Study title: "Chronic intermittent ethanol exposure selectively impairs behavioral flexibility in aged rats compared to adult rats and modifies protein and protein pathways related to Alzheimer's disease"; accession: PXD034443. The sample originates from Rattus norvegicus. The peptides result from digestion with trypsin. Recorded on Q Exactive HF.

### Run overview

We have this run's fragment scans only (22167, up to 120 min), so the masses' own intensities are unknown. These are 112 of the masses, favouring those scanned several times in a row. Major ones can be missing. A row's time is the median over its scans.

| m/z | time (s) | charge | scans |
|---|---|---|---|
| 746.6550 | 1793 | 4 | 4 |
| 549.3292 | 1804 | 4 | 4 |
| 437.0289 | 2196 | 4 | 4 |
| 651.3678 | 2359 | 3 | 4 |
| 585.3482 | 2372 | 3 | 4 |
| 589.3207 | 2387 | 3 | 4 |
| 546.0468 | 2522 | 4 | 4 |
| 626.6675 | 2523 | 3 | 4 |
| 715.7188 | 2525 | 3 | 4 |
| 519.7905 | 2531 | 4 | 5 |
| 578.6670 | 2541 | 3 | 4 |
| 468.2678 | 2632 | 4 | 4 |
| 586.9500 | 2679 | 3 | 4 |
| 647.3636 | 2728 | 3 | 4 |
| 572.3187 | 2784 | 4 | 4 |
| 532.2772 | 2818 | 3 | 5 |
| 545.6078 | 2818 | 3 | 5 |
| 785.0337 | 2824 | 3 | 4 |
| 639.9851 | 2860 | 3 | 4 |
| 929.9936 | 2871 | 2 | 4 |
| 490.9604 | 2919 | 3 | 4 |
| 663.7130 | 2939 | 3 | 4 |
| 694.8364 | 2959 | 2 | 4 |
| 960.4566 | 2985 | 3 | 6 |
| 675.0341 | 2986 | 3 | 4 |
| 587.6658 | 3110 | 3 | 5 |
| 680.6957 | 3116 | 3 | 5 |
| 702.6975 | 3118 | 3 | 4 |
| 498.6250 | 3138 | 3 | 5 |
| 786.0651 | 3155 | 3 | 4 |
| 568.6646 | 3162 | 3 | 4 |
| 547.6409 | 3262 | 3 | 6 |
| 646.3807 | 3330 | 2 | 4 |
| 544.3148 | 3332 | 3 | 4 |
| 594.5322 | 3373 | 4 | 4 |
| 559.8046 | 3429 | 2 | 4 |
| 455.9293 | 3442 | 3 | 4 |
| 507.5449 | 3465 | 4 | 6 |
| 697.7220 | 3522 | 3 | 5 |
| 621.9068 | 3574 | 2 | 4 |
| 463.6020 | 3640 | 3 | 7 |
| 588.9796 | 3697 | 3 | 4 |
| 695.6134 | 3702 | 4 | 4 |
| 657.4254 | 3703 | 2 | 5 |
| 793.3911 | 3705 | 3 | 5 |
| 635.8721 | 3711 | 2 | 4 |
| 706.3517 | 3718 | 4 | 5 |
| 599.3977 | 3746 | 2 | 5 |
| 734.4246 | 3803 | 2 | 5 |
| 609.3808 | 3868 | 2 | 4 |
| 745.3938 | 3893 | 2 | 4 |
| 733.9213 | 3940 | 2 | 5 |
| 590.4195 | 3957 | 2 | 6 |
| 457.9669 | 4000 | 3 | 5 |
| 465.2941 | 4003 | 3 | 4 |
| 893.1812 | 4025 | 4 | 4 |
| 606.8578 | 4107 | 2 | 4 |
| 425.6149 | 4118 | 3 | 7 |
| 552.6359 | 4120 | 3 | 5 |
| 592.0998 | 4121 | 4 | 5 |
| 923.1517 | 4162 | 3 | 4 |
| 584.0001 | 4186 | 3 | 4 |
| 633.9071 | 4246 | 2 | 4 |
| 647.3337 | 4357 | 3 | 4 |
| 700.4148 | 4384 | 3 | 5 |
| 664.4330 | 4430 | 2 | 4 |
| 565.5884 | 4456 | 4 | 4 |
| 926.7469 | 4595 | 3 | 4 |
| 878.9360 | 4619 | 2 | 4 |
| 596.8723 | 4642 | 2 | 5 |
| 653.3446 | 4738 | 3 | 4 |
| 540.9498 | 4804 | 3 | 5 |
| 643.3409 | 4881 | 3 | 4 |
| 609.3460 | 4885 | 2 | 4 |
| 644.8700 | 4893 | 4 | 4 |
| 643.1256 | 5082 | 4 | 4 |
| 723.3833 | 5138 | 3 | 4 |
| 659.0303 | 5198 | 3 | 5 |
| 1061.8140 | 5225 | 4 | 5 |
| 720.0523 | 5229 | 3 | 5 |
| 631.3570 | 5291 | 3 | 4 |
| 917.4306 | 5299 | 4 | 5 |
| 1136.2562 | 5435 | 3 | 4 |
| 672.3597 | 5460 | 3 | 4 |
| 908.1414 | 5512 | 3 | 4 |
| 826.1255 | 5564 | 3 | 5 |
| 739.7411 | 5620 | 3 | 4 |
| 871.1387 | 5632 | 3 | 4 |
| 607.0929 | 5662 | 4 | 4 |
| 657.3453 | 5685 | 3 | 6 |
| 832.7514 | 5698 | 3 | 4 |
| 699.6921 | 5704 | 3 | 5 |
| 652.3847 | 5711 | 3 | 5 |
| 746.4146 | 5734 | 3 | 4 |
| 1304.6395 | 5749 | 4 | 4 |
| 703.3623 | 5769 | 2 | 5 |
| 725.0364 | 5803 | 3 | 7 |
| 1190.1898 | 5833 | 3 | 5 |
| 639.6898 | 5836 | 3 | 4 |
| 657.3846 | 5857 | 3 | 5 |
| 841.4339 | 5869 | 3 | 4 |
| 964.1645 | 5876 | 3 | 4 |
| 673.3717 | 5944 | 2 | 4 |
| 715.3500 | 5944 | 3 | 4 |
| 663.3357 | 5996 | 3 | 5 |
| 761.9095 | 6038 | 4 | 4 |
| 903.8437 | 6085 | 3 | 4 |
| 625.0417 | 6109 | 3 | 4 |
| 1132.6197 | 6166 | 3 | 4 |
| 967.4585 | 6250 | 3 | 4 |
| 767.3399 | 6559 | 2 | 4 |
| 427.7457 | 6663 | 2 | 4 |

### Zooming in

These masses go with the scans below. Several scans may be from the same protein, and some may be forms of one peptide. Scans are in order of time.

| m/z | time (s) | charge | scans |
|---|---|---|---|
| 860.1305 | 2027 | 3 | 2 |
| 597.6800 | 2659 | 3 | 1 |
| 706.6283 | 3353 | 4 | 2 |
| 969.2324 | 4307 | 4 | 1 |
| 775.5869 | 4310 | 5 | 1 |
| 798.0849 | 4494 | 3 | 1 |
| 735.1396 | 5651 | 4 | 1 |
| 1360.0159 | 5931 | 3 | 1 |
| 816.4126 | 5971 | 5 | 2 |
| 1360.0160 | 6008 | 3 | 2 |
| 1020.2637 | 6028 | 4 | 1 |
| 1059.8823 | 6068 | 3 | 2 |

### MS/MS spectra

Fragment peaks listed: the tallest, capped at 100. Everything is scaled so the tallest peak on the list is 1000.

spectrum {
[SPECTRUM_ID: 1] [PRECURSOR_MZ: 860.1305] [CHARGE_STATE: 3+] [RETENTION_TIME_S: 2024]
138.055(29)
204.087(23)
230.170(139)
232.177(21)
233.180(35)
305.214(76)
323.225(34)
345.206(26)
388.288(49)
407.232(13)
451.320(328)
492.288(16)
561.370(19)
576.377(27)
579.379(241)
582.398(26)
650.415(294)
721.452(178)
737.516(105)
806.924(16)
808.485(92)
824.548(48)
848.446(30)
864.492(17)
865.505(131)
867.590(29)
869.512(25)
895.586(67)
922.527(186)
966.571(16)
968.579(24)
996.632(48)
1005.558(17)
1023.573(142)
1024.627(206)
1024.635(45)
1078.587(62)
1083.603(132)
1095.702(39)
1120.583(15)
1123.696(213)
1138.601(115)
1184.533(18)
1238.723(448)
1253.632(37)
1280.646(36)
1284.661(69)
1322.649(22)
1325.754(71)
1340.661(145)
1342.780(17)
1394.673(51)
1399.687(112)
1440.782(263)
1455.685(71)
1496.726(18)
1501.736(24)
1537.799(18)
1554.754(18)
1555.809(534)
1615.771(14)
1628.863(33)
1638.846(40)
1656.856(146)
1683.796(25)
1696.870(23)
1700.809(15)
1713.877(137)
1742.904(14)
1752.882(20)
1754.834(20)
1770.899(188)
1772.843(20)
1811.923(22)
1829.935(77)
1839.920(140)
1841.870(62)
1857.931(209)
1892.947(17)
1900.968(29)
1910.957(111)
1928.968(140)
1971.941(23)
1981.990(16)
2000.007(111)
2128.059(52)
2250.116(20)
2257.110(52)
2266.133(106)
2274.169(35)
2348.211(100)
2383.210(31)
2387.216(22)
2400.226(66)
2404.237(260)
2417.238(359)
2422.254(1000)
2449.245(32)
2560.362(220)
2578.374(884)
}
Peak assignments: y1 +K[TMTpro] = 451.32 | y2 +Q = 579.38 | y3 +A = 650.42 | y4 +A = 721.45 | y5 +S = 808.49 | y6 +G = 865.51 | y7 +G = 922.53 | y8 +T = 1023.57 | y9 +D = 1138.60 | y10 +D = 1253.63 | y11 +S = 1340.66 | y12 +D = 1455.69 | y13 +V = 1554.75 | y14 +E = 1683.80 | y15 +A = 1754.83 | y16 +S = 1841.87 | b1 +[TMTpro]-K[TMTpro] = 737.52 | b2 +S = 824.55 | b3 +A = 895.59 | b4 +E = 1024.63 | b5 +V = 1123.70 | b6 +D = 1238.72 | b7 +S = 1325.75 | b8 +D = 1440.78 | b9 +D = 1555.81 | b10 +T = 1656.86 | b11 +G = 1713.88 | b12 +G = 1770.90 | b13 +S = 1857.93 | b14 +A = 1928.97 | b15 +A = 2000.01 | b16 +Q = 2128.06 | y2-18 = 561.37 | y8-18 = 1005.56 | y9-18 = 1120.58 | y11-18 = 1322.65 | b9-18 = 1537.80 | b10-18 = 1638.85 | b12-18 = 1752.88 | b13-18 = 1839.92 | b14-18 = 1910.96 | b15-18 = 1981.99 | a3 = 867.59 | a4 = 996.63 | a5 = 1095.70 | a10 = 1628.86 | a12 = 1742.90 | a13 = 1829.94 | a14 = 1900.97 | precursor = 2578.37 | tag ion = 305.21
Candidate sequences:
  [TMTpro]-K[TMTpro]SAEVDSDDTGGSAAQK[TMTpro]: confident, 99%
Protein: Kinesin-1 heavy chain (Kif5b, Q2PQA9)

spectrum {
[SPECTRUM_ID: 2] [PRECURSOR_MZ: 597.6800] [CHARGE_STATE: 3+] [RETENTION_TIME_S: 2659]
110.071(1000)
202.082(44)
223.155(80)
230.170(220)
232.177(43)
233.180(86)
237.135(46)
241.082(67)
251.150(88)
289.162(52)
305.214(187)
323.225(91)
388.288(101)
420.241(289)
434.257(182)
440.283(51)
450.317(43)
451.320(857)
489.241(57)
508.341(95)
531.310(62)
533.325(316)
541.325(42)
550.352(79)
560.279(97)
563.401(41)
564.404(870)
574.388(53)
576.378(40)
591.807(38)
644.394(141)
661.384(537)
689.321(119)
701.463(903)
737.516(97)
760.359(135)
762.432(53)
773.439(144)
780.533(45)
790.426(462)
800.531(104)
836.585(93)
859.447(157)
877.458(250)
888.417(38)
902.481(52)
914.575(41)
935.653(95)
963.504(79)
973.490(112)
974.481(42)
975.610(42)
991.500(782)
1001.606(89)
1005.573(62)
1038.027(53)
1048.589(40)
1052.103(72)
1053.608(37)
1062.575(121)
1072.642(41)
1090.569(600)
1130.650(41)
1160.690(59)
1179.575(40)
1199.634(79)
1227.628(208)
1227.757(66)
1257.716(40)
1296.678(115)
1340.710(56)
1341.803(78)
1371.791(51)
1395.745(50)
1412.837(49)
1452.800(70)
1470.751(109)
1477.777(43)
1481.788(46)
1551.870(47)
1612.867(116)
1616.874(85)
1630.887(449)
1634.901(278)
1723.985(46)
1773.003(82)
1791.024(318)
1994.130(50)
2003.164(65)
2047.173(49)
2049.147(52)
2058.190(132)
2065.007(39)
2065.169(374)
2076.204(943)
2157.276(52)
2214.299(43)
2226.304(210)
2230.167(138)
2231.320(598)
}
Peak assignments: y1 +K[TMTpro] = 451.32 | y6 = 1001.61 | y7 +E = 1130.65 | y9 +LQ = 1371.79 | b1 +[TMTpro]-D = 420.24 | b2 +L = 533.33 | b3 +Q = 661.38 | b4 +E = 790.43 | b9 = 1340.71 | a4 = 762.43 | precursor = 1791.02 | imm(H) = 110.07 | tag ion = 305.21
Candidate sequences:
  [TMTpro]-DLQEHLVNSK[TMTpro]: fairly confident, 90%
Protein: A-kinase anchoring protein 9 (Akap9, A0A0G2K548)

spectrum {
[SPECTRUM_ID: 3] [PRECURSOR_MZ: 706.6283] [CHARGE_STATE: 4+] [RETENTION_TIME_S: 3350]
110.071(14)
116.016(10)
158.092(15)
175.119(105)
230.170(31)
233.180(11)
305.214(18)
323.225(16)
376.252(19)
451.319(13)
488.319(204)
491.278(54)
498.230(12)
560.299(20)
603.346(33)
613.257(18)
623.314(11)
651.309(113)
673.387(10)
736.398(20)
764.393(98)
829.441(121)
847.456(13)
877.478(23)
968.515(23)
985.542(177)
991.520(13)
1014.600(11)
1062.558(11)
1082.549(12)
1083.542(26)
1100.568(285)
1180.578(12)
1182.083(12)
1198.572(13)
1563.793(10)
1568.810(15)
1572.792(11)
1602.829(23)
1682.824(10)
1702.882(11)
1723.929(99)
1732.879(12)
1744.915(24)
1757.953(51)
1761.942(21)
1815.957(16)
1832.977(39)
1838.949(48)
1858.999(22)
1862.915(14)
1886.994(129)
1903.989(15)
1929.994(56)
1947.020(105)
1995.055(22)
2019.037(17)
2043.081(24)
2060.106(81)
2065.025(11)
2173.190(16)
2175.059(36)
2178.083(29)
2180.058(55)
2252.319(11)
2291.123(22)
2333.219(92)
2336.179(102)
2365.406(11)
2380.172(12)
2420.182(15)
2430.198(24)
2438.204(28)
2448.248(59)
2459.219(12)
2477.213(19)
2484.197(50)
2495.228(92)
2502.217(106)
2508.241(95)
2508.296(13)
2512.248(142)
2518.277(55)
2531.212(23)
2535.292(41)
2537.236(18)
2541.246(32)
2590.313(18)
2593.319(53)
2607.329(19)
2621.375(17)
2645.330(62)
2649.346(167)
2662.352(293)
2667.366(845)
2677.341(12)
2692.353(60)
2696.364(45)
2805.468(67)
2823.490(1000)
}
Peak assignments: y1 +R = 175.12 | y4 +LSL = 488.32 | y5 +D = 603.35 | y7 +PE = 829.44 | y8 +R = 985.54 | y9 +D = 1100.57 | y12 +NK[TMTpro]D = 1761.94 | y13 +A = 1832.98 | y14 +N = 1947.02 | y15 +I = 2060.11 | y16 +I = 2173.19 | y17 +C[Carbamidomethyl] = 2333.22 | y18 +D = 2448.25 | b1 +[TMTpro]-A = 376.25 | b2 +D = 491.28 | b3 +C[Carbamidomethyl] = 651.31 | b4 +I = 764.39 | b5 +I = 877.48 | b6 +N = 991.52 | b7 +A = 1062.56 | b10 +NK[TMTpro]D = 1723.93 | b11 +D = 1838.95 | b12 +R = 1995.06 | b15 +PED = 2336.18 | y1-17 = 158.09 | y8-17 = 968.52 | y9-18 = 1082.55 | y9-17 = 1083.54 | y10-17 = 1198.57 | y12-17 = 1744.92 | y13-17 = 1815.96 | y14-17 = 1929.99 | y15-17 = 2043.08 | b17-18 = 2518.28 | a3 = 623.31 | a4 = 736.40 | precursor = 2823.49 | internal-DRPE = 498.23 | tag ion = 305.21
Candidate sequences:
  [TMTpro]-ADC[Carbamidomethyl]IINANK[TMTpro]DDRPEDLSLR: confident, 99%
Protein: Afamin (Afm, P36953)

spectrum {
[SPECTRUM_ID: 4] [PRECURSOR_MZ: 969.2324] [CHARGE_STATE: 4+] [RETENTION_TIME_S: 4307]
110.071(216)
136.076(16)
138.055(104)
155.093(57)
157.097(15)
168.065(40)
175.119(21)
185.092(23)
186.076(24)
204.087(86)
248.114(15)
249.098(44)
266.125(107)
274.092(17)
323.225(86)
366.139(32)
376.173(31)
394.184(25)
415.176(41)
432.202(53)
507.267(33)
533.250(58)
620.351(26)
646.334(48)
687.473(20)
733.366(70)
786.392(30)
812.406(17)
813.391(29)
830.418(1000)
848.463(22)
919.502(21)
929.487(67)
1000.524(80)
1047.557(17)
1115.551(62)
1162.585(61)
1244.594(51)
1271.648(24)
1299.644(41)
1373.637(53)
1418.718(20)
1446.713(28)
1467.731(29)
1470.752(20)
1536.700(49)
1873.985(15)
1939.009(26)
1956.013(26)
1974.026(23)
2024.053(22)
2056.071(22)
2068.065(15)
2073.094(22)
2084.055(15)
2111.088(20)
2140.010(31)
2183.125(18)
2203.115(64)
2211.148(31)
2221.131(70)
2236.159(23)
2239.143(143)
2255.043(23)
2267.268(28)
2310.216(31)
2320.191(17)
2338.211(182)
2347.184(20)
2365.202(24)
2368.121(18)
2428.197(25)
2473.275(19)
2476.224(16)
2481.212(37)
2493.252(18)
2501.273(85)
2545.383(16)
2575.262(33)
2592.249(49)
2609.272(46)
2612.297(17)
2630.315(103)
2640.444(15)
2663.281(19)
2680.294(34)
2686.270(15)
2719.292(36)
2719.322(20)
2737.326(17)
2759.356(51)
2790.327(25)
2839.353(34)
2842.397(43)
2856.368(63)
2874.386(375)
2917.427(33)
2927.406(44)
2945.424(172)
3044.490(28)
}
Peak assignments: y1 +R = 175.12 | y3 +PC[Carbamidomethyl] = 432.20 | y4 +T = 533.25 | y5 +I = 646.33 | y6 +S = 733.37 | y7 +P = 830.42 | y8 +V = 929.49 | y9 +A = 1000.52 | y10 +D = 1115.55 | y11 +E = 1244.59 | y12 +E = 1373.64 | y13 +Y = 1536.70 | b15 = 2024.05 | b16 +S = 2111.09 | b17 +Q = 2239.14 | b18 +V = 2338.21 | b19 +Y = 2501.27 | b20 +E = 2630.32 | b21 +E = 2759.36 | b22 +D = 2874.39 | b23 +A = 2945.42 | b24 +V = 3044.49 | y3-17 = 415.18 | y7-18 = 812.41 | y7-17 = 813.39 | b17-18 = 2221.13 | b18-18 = 2320.19 | b20-18 = 2612.30 | b22-18 = 2856.37 | b23-18 = 2927.41 | a17 = 2211.15 | a18 = 2310.22 | a19 = 2473.28 | a23 = 2917.43 | internal-PS-28 = 157.10 | internal-PS = 185.09 | imm(H) = 110.07 | imm(Y) = 136.08
Candidate sequences:
  [TMTpro]-HQQLLDLAQDHFSSVSQVYEEDAVPSITPC[Carbamidomethyl]R: confident, 99%
Protein: Cytochrome b-c1 complex subunit 1, mitochondrial (Uqcrc1, Q68FY0)

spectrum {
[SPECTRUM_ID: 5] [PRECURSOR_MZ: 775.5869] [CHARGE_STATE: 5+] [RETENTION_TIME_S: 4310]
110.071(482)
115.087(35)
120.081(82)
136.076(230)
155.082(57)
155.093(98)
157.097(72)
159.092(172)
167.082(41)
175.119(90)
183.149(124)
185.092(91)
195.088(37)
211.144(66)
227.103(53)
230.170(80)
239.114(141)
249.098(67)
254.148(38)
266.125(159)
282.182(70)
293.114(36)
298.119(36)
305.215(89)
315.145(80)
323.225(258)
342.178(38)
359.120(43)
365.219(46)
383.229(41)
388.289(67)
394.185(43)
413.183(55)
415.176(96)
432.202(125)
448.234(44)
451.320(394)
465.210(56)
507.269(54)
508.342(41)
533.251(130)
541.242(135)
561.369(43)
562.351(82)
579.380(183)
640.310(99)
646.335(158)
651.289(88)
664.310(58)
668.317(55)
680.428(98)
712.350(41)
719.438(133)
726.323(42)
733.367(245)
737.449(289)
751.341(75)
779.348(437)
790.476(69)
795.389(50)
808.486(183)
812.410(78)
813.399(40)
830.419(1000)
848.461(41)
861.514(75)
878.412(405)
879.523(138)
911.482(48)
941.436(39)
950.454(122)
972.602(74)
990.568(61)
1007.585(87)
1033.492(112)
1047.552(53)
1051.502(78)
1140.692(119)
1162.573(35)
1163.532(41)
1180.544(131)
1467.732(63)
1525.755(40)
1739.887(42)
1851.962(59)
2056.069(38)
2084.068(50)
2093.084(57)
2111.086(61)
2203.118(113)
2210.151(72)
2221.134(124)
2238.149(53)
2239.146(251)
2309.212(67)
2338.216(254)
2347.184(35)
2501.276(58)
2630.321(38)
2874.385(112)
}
The same neutral mass as scan 4, in a different charge state and at about the same time. Recurring here: scan 4's b20, b22, y1, y3, y4, y5, y6 and y7.
Peak assignments: y1 +R = 175.12 | y3 +PC[Carbamidomethyl] = 432.20 | y4 +T = 533.25 | y5 +I = 646.34 | y6 +S = 733.37 | y7 +P = 830.42 | b16 = 2111.09 | b17 +Q = 2239.15 | b18 +V = 2338.22 | b19 +Y = 2501.28 | b20 +E = 2630.32 | b22 +ED = 2874.39 | y3-17 = 415.18 | y7-18 = 812.41 | y7-17 = 813.40 | y8-18 = 911.48 | b16-18 = 2093.08 | b17-18 = 2221.13 | imm(H) = 110.07 | imm(F) = 120.08 | imm(Y) = 136.08 | tag ion = 305.22
Candidate sequences:
  [TMTpro]-HQQLLDLAQDHFSSVSQVYEEDAVPSITPC[Carbamidomethyl]R: fairly confident, 90%
Protein: Cytochrome b-c1 complex subunit 1, mitochondrial (Uqcrc1, Q68FY0)

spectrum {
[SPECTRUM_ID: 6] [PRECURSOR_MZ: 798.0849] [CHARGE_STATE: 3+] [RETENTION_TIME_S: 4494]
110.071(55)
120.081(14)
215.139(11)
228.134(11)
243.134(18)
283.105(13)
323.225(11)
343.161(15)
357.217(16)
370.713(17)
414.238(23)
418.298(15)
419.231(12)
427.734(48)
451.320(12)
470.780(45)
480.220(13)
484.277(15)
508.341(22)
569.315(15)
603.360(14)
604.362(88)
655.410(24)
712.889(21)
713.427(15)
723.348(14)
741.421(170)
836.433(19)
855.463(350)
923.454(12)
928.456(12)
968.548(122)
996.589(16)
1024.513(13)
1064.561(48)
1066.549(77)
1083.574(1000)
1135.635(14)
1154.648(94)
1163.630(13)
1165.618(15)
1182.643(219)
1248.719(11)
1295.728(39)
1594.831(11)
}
Peak assignments: y1 +K[TMTpro] = 451.32 | y2 +G = 508.34 | y3 +F = 655.41 | y6 +PML = 996.59 | b4 = 723.35 | b5 +L = 836.43 | b7 +ST = 1024.51 | imm(F) = 120.08
Candidate sequences:
  [TMTpro]-ESDSLSTQDQPMLFGK[TMTpro] isolated at M+1: fairly confident, 90%
Protein: A-kinase anchoring protein 9 (Akap9, A0A0G2K548)

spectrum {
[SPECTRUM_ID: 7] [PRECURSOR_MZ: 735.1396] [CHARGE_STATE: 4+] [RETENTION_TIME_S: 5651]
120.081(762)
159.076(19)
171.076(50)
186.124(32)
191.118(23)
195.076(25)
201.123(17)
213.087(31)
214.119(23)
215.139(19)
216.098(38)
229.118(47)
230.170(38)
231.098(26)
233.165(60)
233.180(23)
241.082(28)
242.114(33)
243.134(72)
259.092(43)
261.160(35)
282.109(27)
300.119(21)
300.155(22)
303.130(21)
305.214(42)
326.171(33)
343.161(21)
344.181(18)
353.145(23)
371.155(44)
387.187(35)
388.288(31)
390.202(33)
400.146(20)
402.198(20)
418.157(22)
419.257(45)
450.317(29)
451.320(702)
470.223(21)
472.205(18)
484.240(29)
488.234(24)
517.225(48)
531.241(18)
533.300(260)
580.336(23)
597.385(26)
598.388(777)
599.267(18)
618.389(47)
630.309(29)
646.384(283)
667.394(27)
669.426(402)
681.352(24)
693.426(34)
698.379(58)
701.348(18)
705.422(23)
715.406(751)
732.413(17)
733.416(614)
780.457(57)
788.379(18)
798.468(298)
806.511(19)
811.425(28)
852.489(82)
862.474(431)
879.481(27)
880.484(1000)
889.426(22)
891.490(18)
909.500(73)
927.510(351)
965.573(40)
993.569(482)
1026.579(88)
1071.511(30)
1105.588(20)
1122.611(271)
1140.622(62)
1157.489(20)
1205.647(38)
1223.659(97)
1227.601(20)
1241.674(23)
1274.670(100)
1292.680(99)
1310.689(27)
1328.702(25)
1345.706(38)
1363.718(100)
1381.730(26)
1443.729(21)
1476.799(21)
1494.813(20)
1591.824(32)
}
Peak assignments: y1 +K[TMTpro] = 451.32 | y2 +F = 598.39 | y3 +A = 669.43 | y4 +E = 798.47 | y5 +E = 927.51 | y6 +V = 1026.58 | y7 +N = 1140.62 | y8 +T = 1241.67 | y9 +S = 1328.70 | y10 +D = 1443.73 | b1 +[TMTpro]-N = 419.26 | b2 +N = 533.30 | b3 +L = 646.38 | b4 +S = 733.42 | b5 +F = 880.48 | b6 +I = 993.57 | b7 +E = 1122.61 | b8 +T = 1223.66 | b9 +S = 1310.69 | b10 +A = 1381.73 | b11 +L = 1494.81 | y4-18 = 780.46 | y5-18 = 909.50 | b4-18 = 715.41 | b5-18 = 862.47 | b7-17 = 1105.59 | b8-18 = 1205.65 | b9-18 = 1292.68 | b10-18 = 1363.72 | b11-18 = 1476.80 | b12-18 = 1591.82 | a3 = 618.39 | a4 = 705.42 | a5 = 852.49 | a6 = 965.57 | internal-SA = 159.08 | internal-NV-28 = 186.12 | internal-LS = 201.12 | internal-ET-18 = 213.09 | internal-NV = 214.12 | internal-IE-28 = 215.14 | internal-TN = 216.10 | internal-LD = 229.12 | internal-ET = 231.10 | internal-FI-28 = 233.17 | internal-EE-18 = 241.08 | internal-IE = 243.13 | internal-EE = 259.09 | internal-FI = 261.16 | internal-ALD = 300.16 | internal-STN = 303.13 | internal-IET-18 = 326.17 | internal-NVE = 343.16 | internal-IET = 344.18 | internal-SALD = 387.19 | internal-FIE = 390.20 | internal-STNV = 402.20 | internal-DSTN = 418.16 | internal-NVEE = 472.21 | imm(F) = 120.08 | tag ion = 305.21
Candidate sequences:
  [TMTpro]-NNLSFIETSALDSTNVEEAFK[TMTpro]: confident, 99%
Protein: Ras-related protein Rab-11B (Rab11b, O35509)

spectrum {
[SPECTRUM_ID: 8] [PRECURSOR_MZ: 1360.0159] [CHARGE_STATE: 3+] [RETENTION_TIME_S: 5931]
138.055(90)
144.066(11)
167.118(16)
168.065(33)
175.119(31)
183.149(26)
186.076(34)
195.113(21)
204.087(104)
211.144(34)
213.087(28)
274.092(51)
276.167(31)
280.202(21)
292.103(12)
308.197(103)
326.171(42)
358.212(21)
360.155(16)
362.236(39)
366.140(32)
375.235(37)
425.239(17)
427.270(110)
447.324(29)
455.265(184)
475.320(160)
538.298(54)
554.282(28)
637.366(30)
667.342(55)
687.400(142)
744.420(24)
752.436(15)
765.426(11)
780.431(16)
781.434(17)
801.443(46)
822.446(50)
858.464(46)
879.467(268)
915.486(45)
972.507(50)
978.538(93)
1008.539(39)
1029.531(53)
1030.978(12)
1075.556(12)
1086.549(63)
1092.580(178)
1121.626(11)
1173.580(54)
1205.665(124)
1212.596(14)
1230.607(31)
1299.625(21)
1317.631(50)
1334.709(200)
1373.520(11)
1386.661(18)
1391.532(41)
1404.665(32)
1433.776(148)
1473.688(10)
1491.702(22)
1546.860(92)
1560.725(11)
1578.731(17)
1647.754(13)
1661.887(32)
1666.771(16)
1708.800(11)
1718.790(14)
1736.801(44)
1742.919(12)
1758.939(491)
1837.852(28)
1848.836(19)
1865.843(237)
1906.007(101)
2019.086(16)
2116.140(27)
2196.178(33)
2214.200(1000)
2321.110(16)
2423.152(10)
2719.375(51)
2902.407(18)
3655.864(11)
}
Peak assignments: y1 +R = 175.12 | y2 +T = 276.17 | y3 +V = 375.24 | y4 +Y = 538.30 | y5 +V = 637.37 | y6 +Q = 765.43 | y7 +G = 822.45 | y8 +G = 879.47 | y9 +V = 978.54 | y10 +N = 1092.58 | y11 +L = 1205.67 | y12 +E = 1334.71 | y13 +V = 1433.78 | y14 +I = 1546.86 | y15 +D = 1661.89 | y16 +P = 1758.94 | y17 +F = 1906.01 | y18 +L = 2019.09 | y19 +P = 2116.14 | b1 +[TMTpro]-G = 362.24 | b2 +L = 475.32 | b4 +PN[Deamidated] = 687.40 | b5 +G = 744.42 | b6 +G = 801.44 | b7 +G = 858.46 | b8 +G = 915.49 | b9 +G = 972.51 | b10 +G = 1029.53 | b11 +G = 1086.55 | b12 +S = 1173.58 | b13 +G = 1230.61 | b14 +S = 1317.63 | b15 +S = 1404.67 | b16 +S = 1491.70 | b17 +S = 1578.73 | b19 +SA = 1736.80 | b20 +E = 1865.84 | y3-17 = 358.21 | y10-17 = 1075.56 | y20-17 = 2196.18 | b13-18 = 1212.60 | b14-18 = 1299.63 | b15-18 = 1386.66 | b16-18 = 1473.69 | b17-18 = 1560.73 | b18-18 = 1647.75 | b19-18 = 1718.79 | a2 = 447.32 | a19 = 1708.80 | a20 = 1837.85 | internal-PP-28 = 167.12 | internal-LP-28 = 183.15 | internal-PP = 195.11 | internal-LP = 211.14 | internal-PN[Deamidated] = 213.09 | internal-PPL = 308.20 | internal-LPN[Deamidated] = 326.17 | internal-FPD = 360.16 | internal-PDIV = 425.24 | internal-PPLF = 455.27 | internal-PDIVE = 554.28 | internal-PPLFPD = 667.34
Candidate sequences:
  [TMTpro]-GLPN[Deamidated]GGGGGGGSGSSSSSAEPPLFPDIVELNVGGQVYVTR: confident, 98%
Protein: Potassium channel tetramerization domain containing 12 (Kctd12, A0A8I5Y7I2)

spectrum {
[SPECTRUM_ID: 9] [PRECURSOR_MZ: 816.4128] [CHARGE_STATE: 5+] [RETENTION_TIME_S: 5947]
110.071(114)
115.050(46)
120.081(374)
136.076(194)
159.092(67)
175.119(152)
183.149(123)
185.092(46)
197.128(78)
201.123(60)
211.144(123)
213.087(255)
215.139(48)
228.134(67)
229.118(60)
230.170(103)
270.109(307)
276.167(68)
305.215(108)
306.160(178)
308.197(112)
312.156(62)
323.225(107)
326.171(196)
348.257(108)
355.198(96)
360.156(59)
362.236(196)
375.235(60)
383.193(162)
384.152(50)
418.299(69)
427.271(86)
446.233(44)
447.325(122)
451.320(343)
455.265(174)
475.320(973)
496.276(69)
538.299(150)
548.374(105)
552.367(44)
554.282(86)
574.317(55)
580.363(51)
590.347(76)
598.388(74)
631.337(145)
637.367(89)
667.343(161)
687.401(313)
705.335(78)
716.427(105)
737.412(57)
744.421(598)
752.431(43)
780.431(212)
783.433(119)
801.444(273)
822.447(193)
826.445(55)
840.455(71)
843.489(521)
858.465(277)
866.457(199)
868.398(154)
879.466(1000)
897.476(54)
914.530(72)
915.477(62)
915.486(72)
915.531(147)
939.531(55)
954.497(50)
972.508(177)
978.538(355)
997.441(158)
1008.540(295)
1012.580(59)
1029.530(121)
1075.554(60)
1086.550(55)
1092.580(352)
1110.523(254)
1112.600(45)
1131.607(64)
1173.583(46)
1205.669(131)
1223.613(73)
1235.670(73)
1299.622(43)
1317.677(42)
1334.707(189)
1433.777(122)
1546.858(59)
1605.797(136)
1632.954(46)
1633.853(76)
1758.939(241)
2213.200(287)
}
Same neutral mass as scan 8, at another charge and at about the same time. The peaks in common include that scan's y8, y9, y10, y11, y12, y13, y14 and y16.
Peak assignments: y1 +R = 175.12 | y2 +T = 276.17 | y3 +V = 375.24 | y4 +Y = 538.30 | y5 +V = 637.37 | y7 +GQ = 822.45 | y8 +G = 879.47 | y9 +V = 978.54 | y10 +N = 1092.58 | y11 +L = 1205.67 | y12 +E = 1334.71 | y13 +V = 1433.78 | y14 +I = 1546.86 | y16 +PD = 1758.94 | y20 = 2213.20 | b1 +[TMTpro]-G = 362.24 | b2 +L = 475.32 | b4 +PN[Deamidated] = 687.40 | b5 +G = 744.42 | b6 +G = 801.44 | b7 +G = 858.47 | b8 +G = 915.49 | b9 +G = 972.51 | b10 +G = 1029.53 | b11 +G = 1086.55 | b12 +S = 1173.58 | y10-17 = 1075.55 | y12-17 = 1317.68 | b6-18 = 783.43 | b7-18 = 840.46 | b8-18 = 897.48 | b9-18 = 954.50 | b14-18 = 1299.62 | a2 = 447.33 | a5 = 716.43 | internal-GG = 115.05 | internal-LP-28 = 183.15 | internal-PN[Deamidated]-28 = 185.09 | internal-VT = 201.12 | internal-LP = 211.14 | internal-PN[Deamidated] = 213.09 | internal-LN = 228.13 | internal-DI = 229.12 | internal-PN[Deamidated]G = 270.11 | internal-PPL = 308.20 | internal-LPN[Deamidated] = 326.17 | internal-FPD = 360.16 | internal-LPN[Deamidated]G = 383.19 | internal-PN[Deamidated]GGG = 384.15 | internal-PPLF = 455.27 | internal-PDIVE = 554.28 | internal-PPLFPD = 667.34 | imm(F) = 120.08 | imm(Y) = 136.08 | tag ion = 305.22
Candidate sequences:
  [TMTpro]-GLPN[Deamidated]GGGGGGGSGSSSSSAEPPLFPDIVELNVGGQVYVTR: fairly confident, 95%
Protein: Potassium channel tetramerization domain containing 12 (Kctd12, A0A8I5Y7I2)

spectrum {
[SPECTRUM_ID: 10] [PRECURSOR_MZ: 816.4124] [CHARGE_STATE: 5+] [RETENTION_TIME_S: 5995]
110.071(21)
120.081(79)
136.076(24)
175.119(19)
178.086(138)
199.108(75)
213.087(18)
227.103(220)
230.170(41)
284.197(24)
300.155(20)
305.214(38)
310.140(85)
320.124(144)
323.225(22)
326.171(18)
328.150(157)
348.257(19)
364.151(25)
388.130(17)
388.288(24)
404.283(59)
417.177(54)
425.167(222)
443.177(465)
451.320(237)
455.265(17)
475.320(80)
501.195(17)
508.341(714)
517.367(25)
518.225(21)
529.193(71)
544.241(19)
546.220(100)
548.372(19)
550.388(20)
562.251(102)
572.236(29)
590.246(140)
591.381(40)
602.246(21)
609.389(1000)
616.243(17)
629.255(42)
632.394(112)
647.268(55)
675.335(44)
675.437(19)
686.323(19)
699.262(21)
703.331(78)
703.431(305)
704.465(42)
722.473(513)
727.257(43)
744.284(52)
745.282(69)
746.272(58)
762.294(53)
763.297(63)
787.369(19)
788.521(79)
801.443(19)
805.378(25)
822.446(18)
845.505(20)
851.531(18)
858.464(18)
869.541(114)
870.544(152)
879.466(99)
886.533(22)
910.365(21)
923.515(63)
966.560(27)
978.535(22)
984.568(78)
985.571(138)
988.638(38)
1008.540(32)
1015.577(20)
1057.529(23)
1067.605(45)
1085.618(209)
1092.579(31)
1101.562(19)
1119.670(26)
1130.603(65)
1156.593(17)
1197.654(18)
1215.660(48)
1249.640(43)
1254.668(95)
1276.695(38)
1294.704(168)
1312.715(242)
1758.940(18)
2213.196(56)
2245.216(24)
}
The same neutral mass as scan 8, at another charge. The peaks in common include that scan's b6, b7, y1, y7, y8, y9, y10 and y16.
Peak assignments: y1 +R = 175.12 | y7 = 822.45 | y8 +G = 879.47 | y9 +V = 978.54 | y10 +N = 1092.58 | y16 = 1758.94 | y20 = 2213.20 | b2 +[TMTpro]-GL = 475.32 | b6 = 801.44 | b7 +G = 858.46 | imm(F) = 120.08 | imm(Y) = 136.08 | tag ion = 305.21
Candidate sequences:
  [TMTpro]-GLPN[Deamidated]GGGGGGGSGSSSSSAEPPLFPDIVELNVGGQVYVTR: fairly confident, 85%
Protein: Potassium channel tetramerization domain containing 12 (Kctd12, A0A8I5Y7I2)

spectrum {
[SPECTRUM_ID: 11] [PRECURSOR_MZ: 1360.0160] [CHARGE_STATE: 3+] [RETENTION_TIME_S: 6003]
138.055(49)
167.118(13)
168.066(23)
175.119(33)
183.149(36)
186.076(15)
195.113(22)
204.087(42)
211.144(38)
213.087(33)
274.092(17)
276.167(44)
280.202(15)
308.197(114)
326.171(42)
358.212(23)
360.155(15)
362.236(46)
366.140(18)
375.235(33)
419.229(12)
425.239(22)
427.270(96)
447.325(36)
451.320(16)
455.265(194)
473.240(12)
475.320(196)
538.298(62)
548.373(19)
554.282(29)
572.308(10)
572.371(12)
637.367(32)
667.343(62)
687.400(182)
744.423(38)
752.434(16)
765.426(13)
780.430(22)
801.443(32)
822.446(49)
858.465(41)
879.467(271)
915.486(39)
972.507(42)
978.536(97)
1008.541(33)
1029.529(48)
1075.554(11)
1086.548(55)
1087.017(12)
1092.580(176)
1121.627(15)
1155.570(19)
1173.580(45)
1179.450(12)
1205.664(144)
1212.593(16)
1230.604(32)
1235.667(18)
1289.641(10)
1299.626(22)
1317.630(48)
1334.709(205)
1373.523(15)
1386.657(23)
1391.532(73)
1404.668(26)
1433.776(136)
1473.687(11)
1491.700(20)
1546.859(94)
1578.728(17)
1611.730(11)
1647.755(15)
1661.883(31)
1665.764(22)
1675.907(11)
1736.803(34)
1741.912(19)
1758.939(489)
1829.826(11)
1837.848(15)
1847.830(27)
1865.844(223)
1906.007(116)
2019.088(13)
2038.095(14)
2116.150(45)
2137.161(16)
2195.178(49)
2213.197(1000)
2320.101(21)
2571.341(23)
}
Same precursor as scan 8. Shared peaks include that scan's y12, y13, y14, y15, y16, y17, y18 and y19.
Peak assignments: y1 +R = 175.12 | y2 +T = 276.17 | y3 +V = 375.24 | y4 +Y = 538.30 | y5 +V = 637.37 | y6 +Q = 765.43 | y7 +G = 822.45 | y8 +G = 879.47 | y9 +V = 978.54 | y10 +N = 1092.58 | y11 +L = 1205.66 | y12 +E = 1334.71 | y13 +V = 1433.78 | y14 +I = 1546.86 | y15 +D = 1661.88 | y16 +P = 1758.94 | y17 +F = 1906.01 | y18 +L = 2019.09 | y19 +P = 2116.15 | y20 +P = 2213.20 | b1 +[TMTpro]-G = 362.24 | b2 +L = 475.32 | b3 +P = 572.37 | b4 +N[Deamidated] = 687.40 | b5 +G = 744.42 | b6 +G = 801.44 | b7 +G = 858.47 | b8 +G = 915.49 | b9 +G = 972.51 | b10 +G = 1029.53 | b11 +G = 1086.55 | b12 +S = 1173.58 | b13 +G = 1230.60 | b14 +S = 1317.63 | b15 +S = 1404.67 | b16 +S = 1491.70 | b17 +S = 1578.73 | b18 +S = 1665.76 | b19 +A = 1736.80 | b20 +E = 1865.84 | b24 = 2320.10 | y3-17 = 358.21 | y10-17 = 1075.55 | y16-17 = 1741.91 | y20-18 = 2195.18 | b12-18 = 1155.57 | b13-18 = 1212.59 | b14-18 = 1299.63 | b15-18 = 1386.66 | b16-18 = 1473.69 | b18-18 = 1647.76 | b20-18 = 1847.83 | a2 = 447.33 | a14 = 1289.64 | a20 = 1837.85 | internal-PP-28 = 167.12 | internal-LP-28 = 183.15 | internal-PP = 195.11 | internal-LP = 211.14 | internal-PN[Deamidated] = 213.09 | internal-PPL = 308.20 | internal-LPN[Deamidated] = 326.17 | internal-FPD = 360.16 | internal-PDIV = 425.24 | internal-PPLF = 455.27 | internal-LFPD = 473.24 | internal-PDIVE = 554.28 | internal-PPLFPD = 667.34
Candidate sequences:
  [TMTpro]-GLPN[Deamidated]GGGGGGGSGSSSSSAEPPLFPDIVELNVGGQVYVTR: confident, 99%
Protein: Potassium channel tetramerization domain containing 12 (Kctd12, A0A8I5Y7I2)

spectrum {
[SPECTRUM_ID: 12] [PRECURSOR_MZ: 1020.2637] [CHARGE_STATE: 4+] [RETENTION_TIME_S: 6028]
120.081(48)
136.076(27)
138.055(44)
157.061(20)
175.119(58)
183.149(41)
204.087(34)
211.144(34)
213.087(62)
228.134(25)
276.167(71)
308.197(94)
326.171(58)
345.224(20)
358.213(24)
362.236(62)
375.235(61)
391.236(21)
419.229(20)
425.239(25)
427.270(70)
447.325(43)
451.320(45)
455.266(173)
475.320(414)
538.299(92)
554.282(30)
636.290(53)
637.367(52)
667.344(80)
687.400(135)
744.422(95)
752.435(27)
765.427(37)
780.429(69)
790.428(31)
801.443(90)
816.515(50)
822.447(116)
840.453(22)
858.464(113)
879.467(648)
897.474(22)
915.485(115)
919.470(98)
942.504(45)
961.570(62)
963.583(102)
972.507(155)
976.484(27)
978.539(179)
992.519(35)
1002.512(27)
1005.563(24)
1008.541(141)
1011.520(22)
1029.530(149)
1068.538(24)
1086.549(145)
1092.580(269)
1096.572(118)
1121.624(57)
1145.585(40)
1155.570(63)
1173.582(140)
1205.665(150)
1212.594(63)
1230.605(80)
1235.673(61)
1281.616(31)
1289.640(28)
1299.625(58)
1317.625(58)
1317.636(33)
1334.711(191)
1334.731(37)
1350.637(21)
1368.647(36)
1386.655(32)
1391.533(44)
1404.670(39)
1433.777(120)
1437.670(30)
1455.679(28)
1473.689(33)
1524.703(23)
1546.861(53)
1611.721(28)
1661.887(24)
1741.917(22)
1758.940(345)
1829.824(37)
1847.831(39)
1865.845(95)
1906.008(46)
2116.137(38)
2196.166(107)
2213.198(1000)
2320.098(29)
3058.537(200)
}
The same neutral mass as scan 10, at another charge. Shared peaks include that scan's b7, y1, y7, y8, y9, y10, y16 and y20.
Peak assignments: y1 +R = 175.12 | y2 +T = 276.17 | y3 +V = 375.24 | y4 +Y = 538.30 | y5 +V = 637.37 | y6 +Q = 765.43 | y7 +G = 822.45 | y8 +G = 879.47 | y9 +V = 978.54 | y10 +N = 1092.58 | y11 +L = 1205.67 | y12 +E = 1334.71 | y13 +V = 1433.78 | y14 +I = 1546.86 | y15 +D = 1661.89 | y16 +P = 1758.94 | y17 +F = 1906.01 | y19 +PL = 2116.14 | y20 +P = 2213.20 | b1 +[TMTpro]-G = 362.24 | b2 +L = 475.32 | b4 +PN[Deamidated] = 687.40 | b5 +G = 744.42 | b6 +G = 801.44 | b7 +G = 858.46 | b8 +G = 915.49 | b9 +G = 972.51 | b10 +G = 1029.53 | b11 +G = 1086.55 | b12 +S = 1173.58 | b13 +G = 1230.61 | b14 +S = 1317.64 | b15 +S = 1404.67 | b20 = 1865.85 | b24 = 2320.10 | y3-17 = 358.21 | y16-17 = 1741.92 | y20-17 = 2196.17 | b7-18 = 840.45 | b8-18 = 897.47 | b10-18 = 1011.52 | b11-18 = 1068.54 | b12-18 = 1155.57 | b13-18 = 1212.59 | b14-18 = 1299.63 | b15-18 = 1386.66 | b16-18 = 1473.69 | b20-18 = 1847.83 | a2 = 447.33 | a12 = 1145.59 | a14 = 1289.64 | internal-LP-28 = 183.15 | internal-LP = 211.14 | internal-PN[Deamidated] = 213.09 | internal-LN = 228.13 | internal-PPL = 308.20 | internal-LPN[Deamidated] = 326.17 | internal-PDIV = 425.24 | internal-PPLF = 455.27 | internal-PDIVE = 554.28 | internal-PPLFPD = 667.34 | imm(F) = 120.08 | imm(Y) = 136.08
Candidate sequences:
  [TMTpro]-GLPN[Deamidated]GGGGGGGSGSSSSSAEPPLFPDIVELNVGGQVYVTR: confident, 98%
Protein: Potassium channel tetramerization domain containing 12 (Kctd12, A0A8I5Y7I2)

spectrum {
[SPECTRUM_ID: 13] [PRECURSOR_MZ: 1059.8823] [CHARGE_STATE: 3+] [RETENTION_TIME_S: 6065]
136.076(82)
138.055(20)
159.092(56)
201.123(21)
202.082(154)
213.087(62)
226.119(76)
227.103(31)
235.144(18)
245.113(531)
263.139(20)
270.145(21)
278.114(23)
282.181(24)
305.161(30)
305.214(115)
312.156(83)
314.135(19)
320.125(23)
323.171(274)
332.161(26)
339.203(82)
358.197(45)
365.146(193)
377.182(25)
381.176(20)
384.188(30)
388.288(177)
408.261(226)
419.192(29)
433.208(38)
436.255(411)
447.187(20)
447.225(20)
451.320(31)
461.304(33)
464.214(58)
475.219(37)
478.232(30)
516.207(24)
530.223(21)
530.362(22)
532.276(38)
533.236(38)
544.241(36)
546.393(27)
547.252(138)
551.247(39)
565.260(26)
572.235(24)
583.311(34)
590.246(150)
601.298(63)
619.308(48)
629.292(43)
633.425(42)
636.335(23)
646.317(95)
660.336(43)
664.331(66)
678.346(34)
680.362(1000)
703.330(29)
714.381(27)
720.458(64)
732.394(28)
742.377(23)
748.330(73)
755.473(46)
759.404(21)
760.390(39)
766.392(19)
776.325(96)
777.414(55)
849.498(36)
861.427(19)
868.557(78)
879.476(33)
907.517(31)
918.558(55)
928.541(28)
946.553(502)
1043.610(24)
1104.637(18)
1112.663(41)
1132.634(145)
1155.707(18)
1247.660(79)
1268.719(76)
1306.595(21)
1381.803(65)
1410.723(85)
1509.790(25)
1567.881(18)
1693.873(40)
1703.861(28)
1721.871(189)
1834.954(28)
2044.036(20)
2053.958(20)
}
Peak assignments: y2 +PE = 245.11 | y3 +I = 358.20 | y5 +PQ = 583.31 | y6 +P = 680.36 | y7 +K[TMTpro] = 1112.66 | b2 +SN = 202.08 | b3 +Y = 365.15 | b4 +V = 464.21 | b5 +S = 551.25 | b6 +L = 664.33 | b7 +L = 777.41 | b22(2+) = 1410.72 | y2-18 = 227.10 | y10-18 = 1381.80 | b4-17 = 447.19 | b5-18 = 533.24 | b6-18 = 646.32 | b7-18 = 759.40 | b7-17 = 760.39 | a6 = 636.34 | internal-PDV = 312.16 | internal-PES = 314.14 | internal-PPQ = 323.17 | internal-PQI = 339.20 | internal-NYV = 377.18 | internal-PPQI = 436.26 | internal-PDVY = 475.22 | internal-PDVYD = 590.25 | internal-SLK[TMTpro] = 633.43 | internal-SSLK[TMTpro] = 720.46 | internal-K[TMTpro]PPQ = 755.47 | internal-PDVYDW = 776.33 | internal-PESSLK[TMTpro] = 946.55 | imm(Y) = 136.08 | imm(W) = 159.09 | tag ion = 305.21
Candidate sequences:
  SNYVSLLPDVYDWPESSLK[TMTpro]PPQIPE: fairly confident, 90%
Protein: Malic enzyme (Me2, A0A0G2K502)

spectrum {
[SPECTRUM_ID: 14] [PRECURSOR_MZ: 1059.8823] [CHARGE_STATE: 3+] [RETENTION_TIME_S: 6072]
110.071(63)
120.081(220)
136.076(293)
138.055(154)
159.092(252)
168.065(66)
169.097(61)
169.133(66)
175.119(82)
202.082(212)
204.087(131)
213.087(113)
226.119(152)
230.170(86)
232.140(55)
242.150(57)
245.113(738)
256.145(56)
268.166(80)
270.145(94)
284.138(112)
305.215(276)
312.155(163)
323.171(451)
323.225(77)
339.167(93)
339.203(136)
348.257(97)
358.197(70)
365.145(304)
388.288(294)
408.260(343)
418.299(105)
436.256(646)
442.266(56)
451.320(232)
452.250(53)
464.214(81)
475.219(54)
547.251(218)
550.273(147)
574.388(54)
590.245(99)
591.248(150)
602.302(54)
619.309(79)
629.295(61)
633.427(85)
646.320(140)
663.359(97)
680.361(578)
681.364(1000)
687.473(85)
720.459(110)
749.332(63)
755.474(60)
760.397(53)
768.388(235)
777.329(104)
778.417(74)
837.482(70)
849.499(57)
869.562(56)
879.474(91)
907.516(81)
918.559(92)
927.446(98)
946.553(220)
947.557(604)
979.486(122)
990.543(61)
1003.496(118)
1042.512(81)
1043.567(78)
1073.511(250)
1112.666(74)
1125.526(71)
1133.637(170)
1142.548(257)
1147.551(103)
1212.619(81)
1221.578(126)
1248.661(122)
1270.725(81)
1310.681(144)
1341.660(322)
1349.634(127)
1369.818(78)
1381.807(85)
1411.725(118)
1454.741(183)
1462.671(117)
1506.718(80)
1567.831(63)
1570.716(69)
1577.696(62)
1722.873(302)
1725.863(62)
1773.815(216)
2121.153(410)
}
The same precursor as scan 13 and at about the same time. Shared peaks include that scan's b2, b3, b4, y2, y3, y6 and y7.
Peak assignments: y2 +PE = 245.11 | y3 +I = 358.20 | y6 +PPQ = 680.36 | y7 +K[TMTpro] = 1112.67 | b2 +SN = 202.08 | b3 +Y = 365.15 | b4 +V = 464.21 | y10-18 = 1381.81 | y19-18(2+) = 1248.66 | b6-18 = 646.32 | b12-17 = 1349.63 | imm(Y) = 136.08 | imm(W) = 159.09 | tag ion = 305.22
Candidate sequences:
  SNYVSLLPDVYDWPESSLK[TMTpro]PPQIPE: fairly confident, 90%
Protein: Malic enzyme (Me2, A0A0G2K502)

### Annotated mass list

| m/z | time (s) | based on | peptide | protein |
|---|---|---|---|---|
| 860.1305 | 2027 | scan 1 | [TMTpro]-K[TMTpro]SAEVDSDDTGGSAAQK[TMTpro] | Kif5b |
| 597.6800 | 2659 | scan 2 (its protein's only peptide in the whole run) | [TMTpro]-DLQEHLVNSK[TMTpro] | Akap9 (rests on one peptide) |
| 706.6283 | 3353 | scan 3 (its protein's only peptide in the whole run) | [TMTpro]-ADC[Carbamidomethyl]IINANK[TMTpro]DDRPEDLSLR | Afm (rests on one peptide) |
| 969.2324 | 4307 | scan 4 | [TMTpro]-HQQLLDLAQDHFSSVSQVYEEDAVPSITPC[Carbamidomethyl]R | Uqcrc1 |
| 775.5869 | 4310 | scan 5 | [TMTpro]-HQQLLDLAQDHFSSVSQVYEEDAVPSITPC[Carbamidomethyl]R | Uqcrc1 |
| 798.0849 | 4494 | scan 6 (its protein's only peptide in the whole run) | [TMTpro]-ESDSLSTQDQPMLFGK[TMTpro] isolated at M+1 | Akap9 (rests on one peptide) |
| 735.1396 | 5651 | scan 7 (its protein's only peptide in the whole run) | [TMTpro]-NNLSFIETSALDSTNVEEAFK[TMTpro] | Rab11b (rests on one peptide) |
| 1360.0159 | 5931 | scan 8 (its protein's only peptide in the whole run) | [TMTpro]-GLPN[Deamidated]GGGGGGGSGSSSSSAEPPLFPDIVELNVGGQVYVTR | Kctd12 (rests on one peptide) |
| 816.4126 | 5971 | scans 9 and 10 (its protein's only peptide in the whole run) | [TMTpro]-GLPN[Deamidated]GGGGGGGSGSSSSSAEPPLFPDIVELNVGGQVYVTR | Kctd12 (rests on one peptide) |
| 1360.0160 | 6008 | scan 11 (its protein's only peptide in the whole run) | [TMTpro]-GLPN[Deamidated]GGGGGGGSGSSSSSAEPPLFPDIVELNVGGQVYVTR | Kctd12 (rests on one peptide) |
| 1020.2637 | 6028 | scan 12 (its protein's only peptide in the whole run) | [TMTpro]-GLPN[Deamidated]GGGGGGGSGSSSSSAEPPLFPDIVELNVGGQVYVTR | Kctd12 (rests on one peptide) |
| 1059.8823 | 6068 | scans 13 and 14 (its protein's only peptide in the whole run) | SNYVSLLPDVYDWPESSLK[TMTpro]PPQIPE | Me2 (rests on one peptide) |

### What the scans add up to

- Scans 2 and 6: 2 peptides of A-kinase anchoring protein 9 (Akap9, A0A0G2K548). These scans cover residues 684-693 and 2232-2247 of its 3847 residues.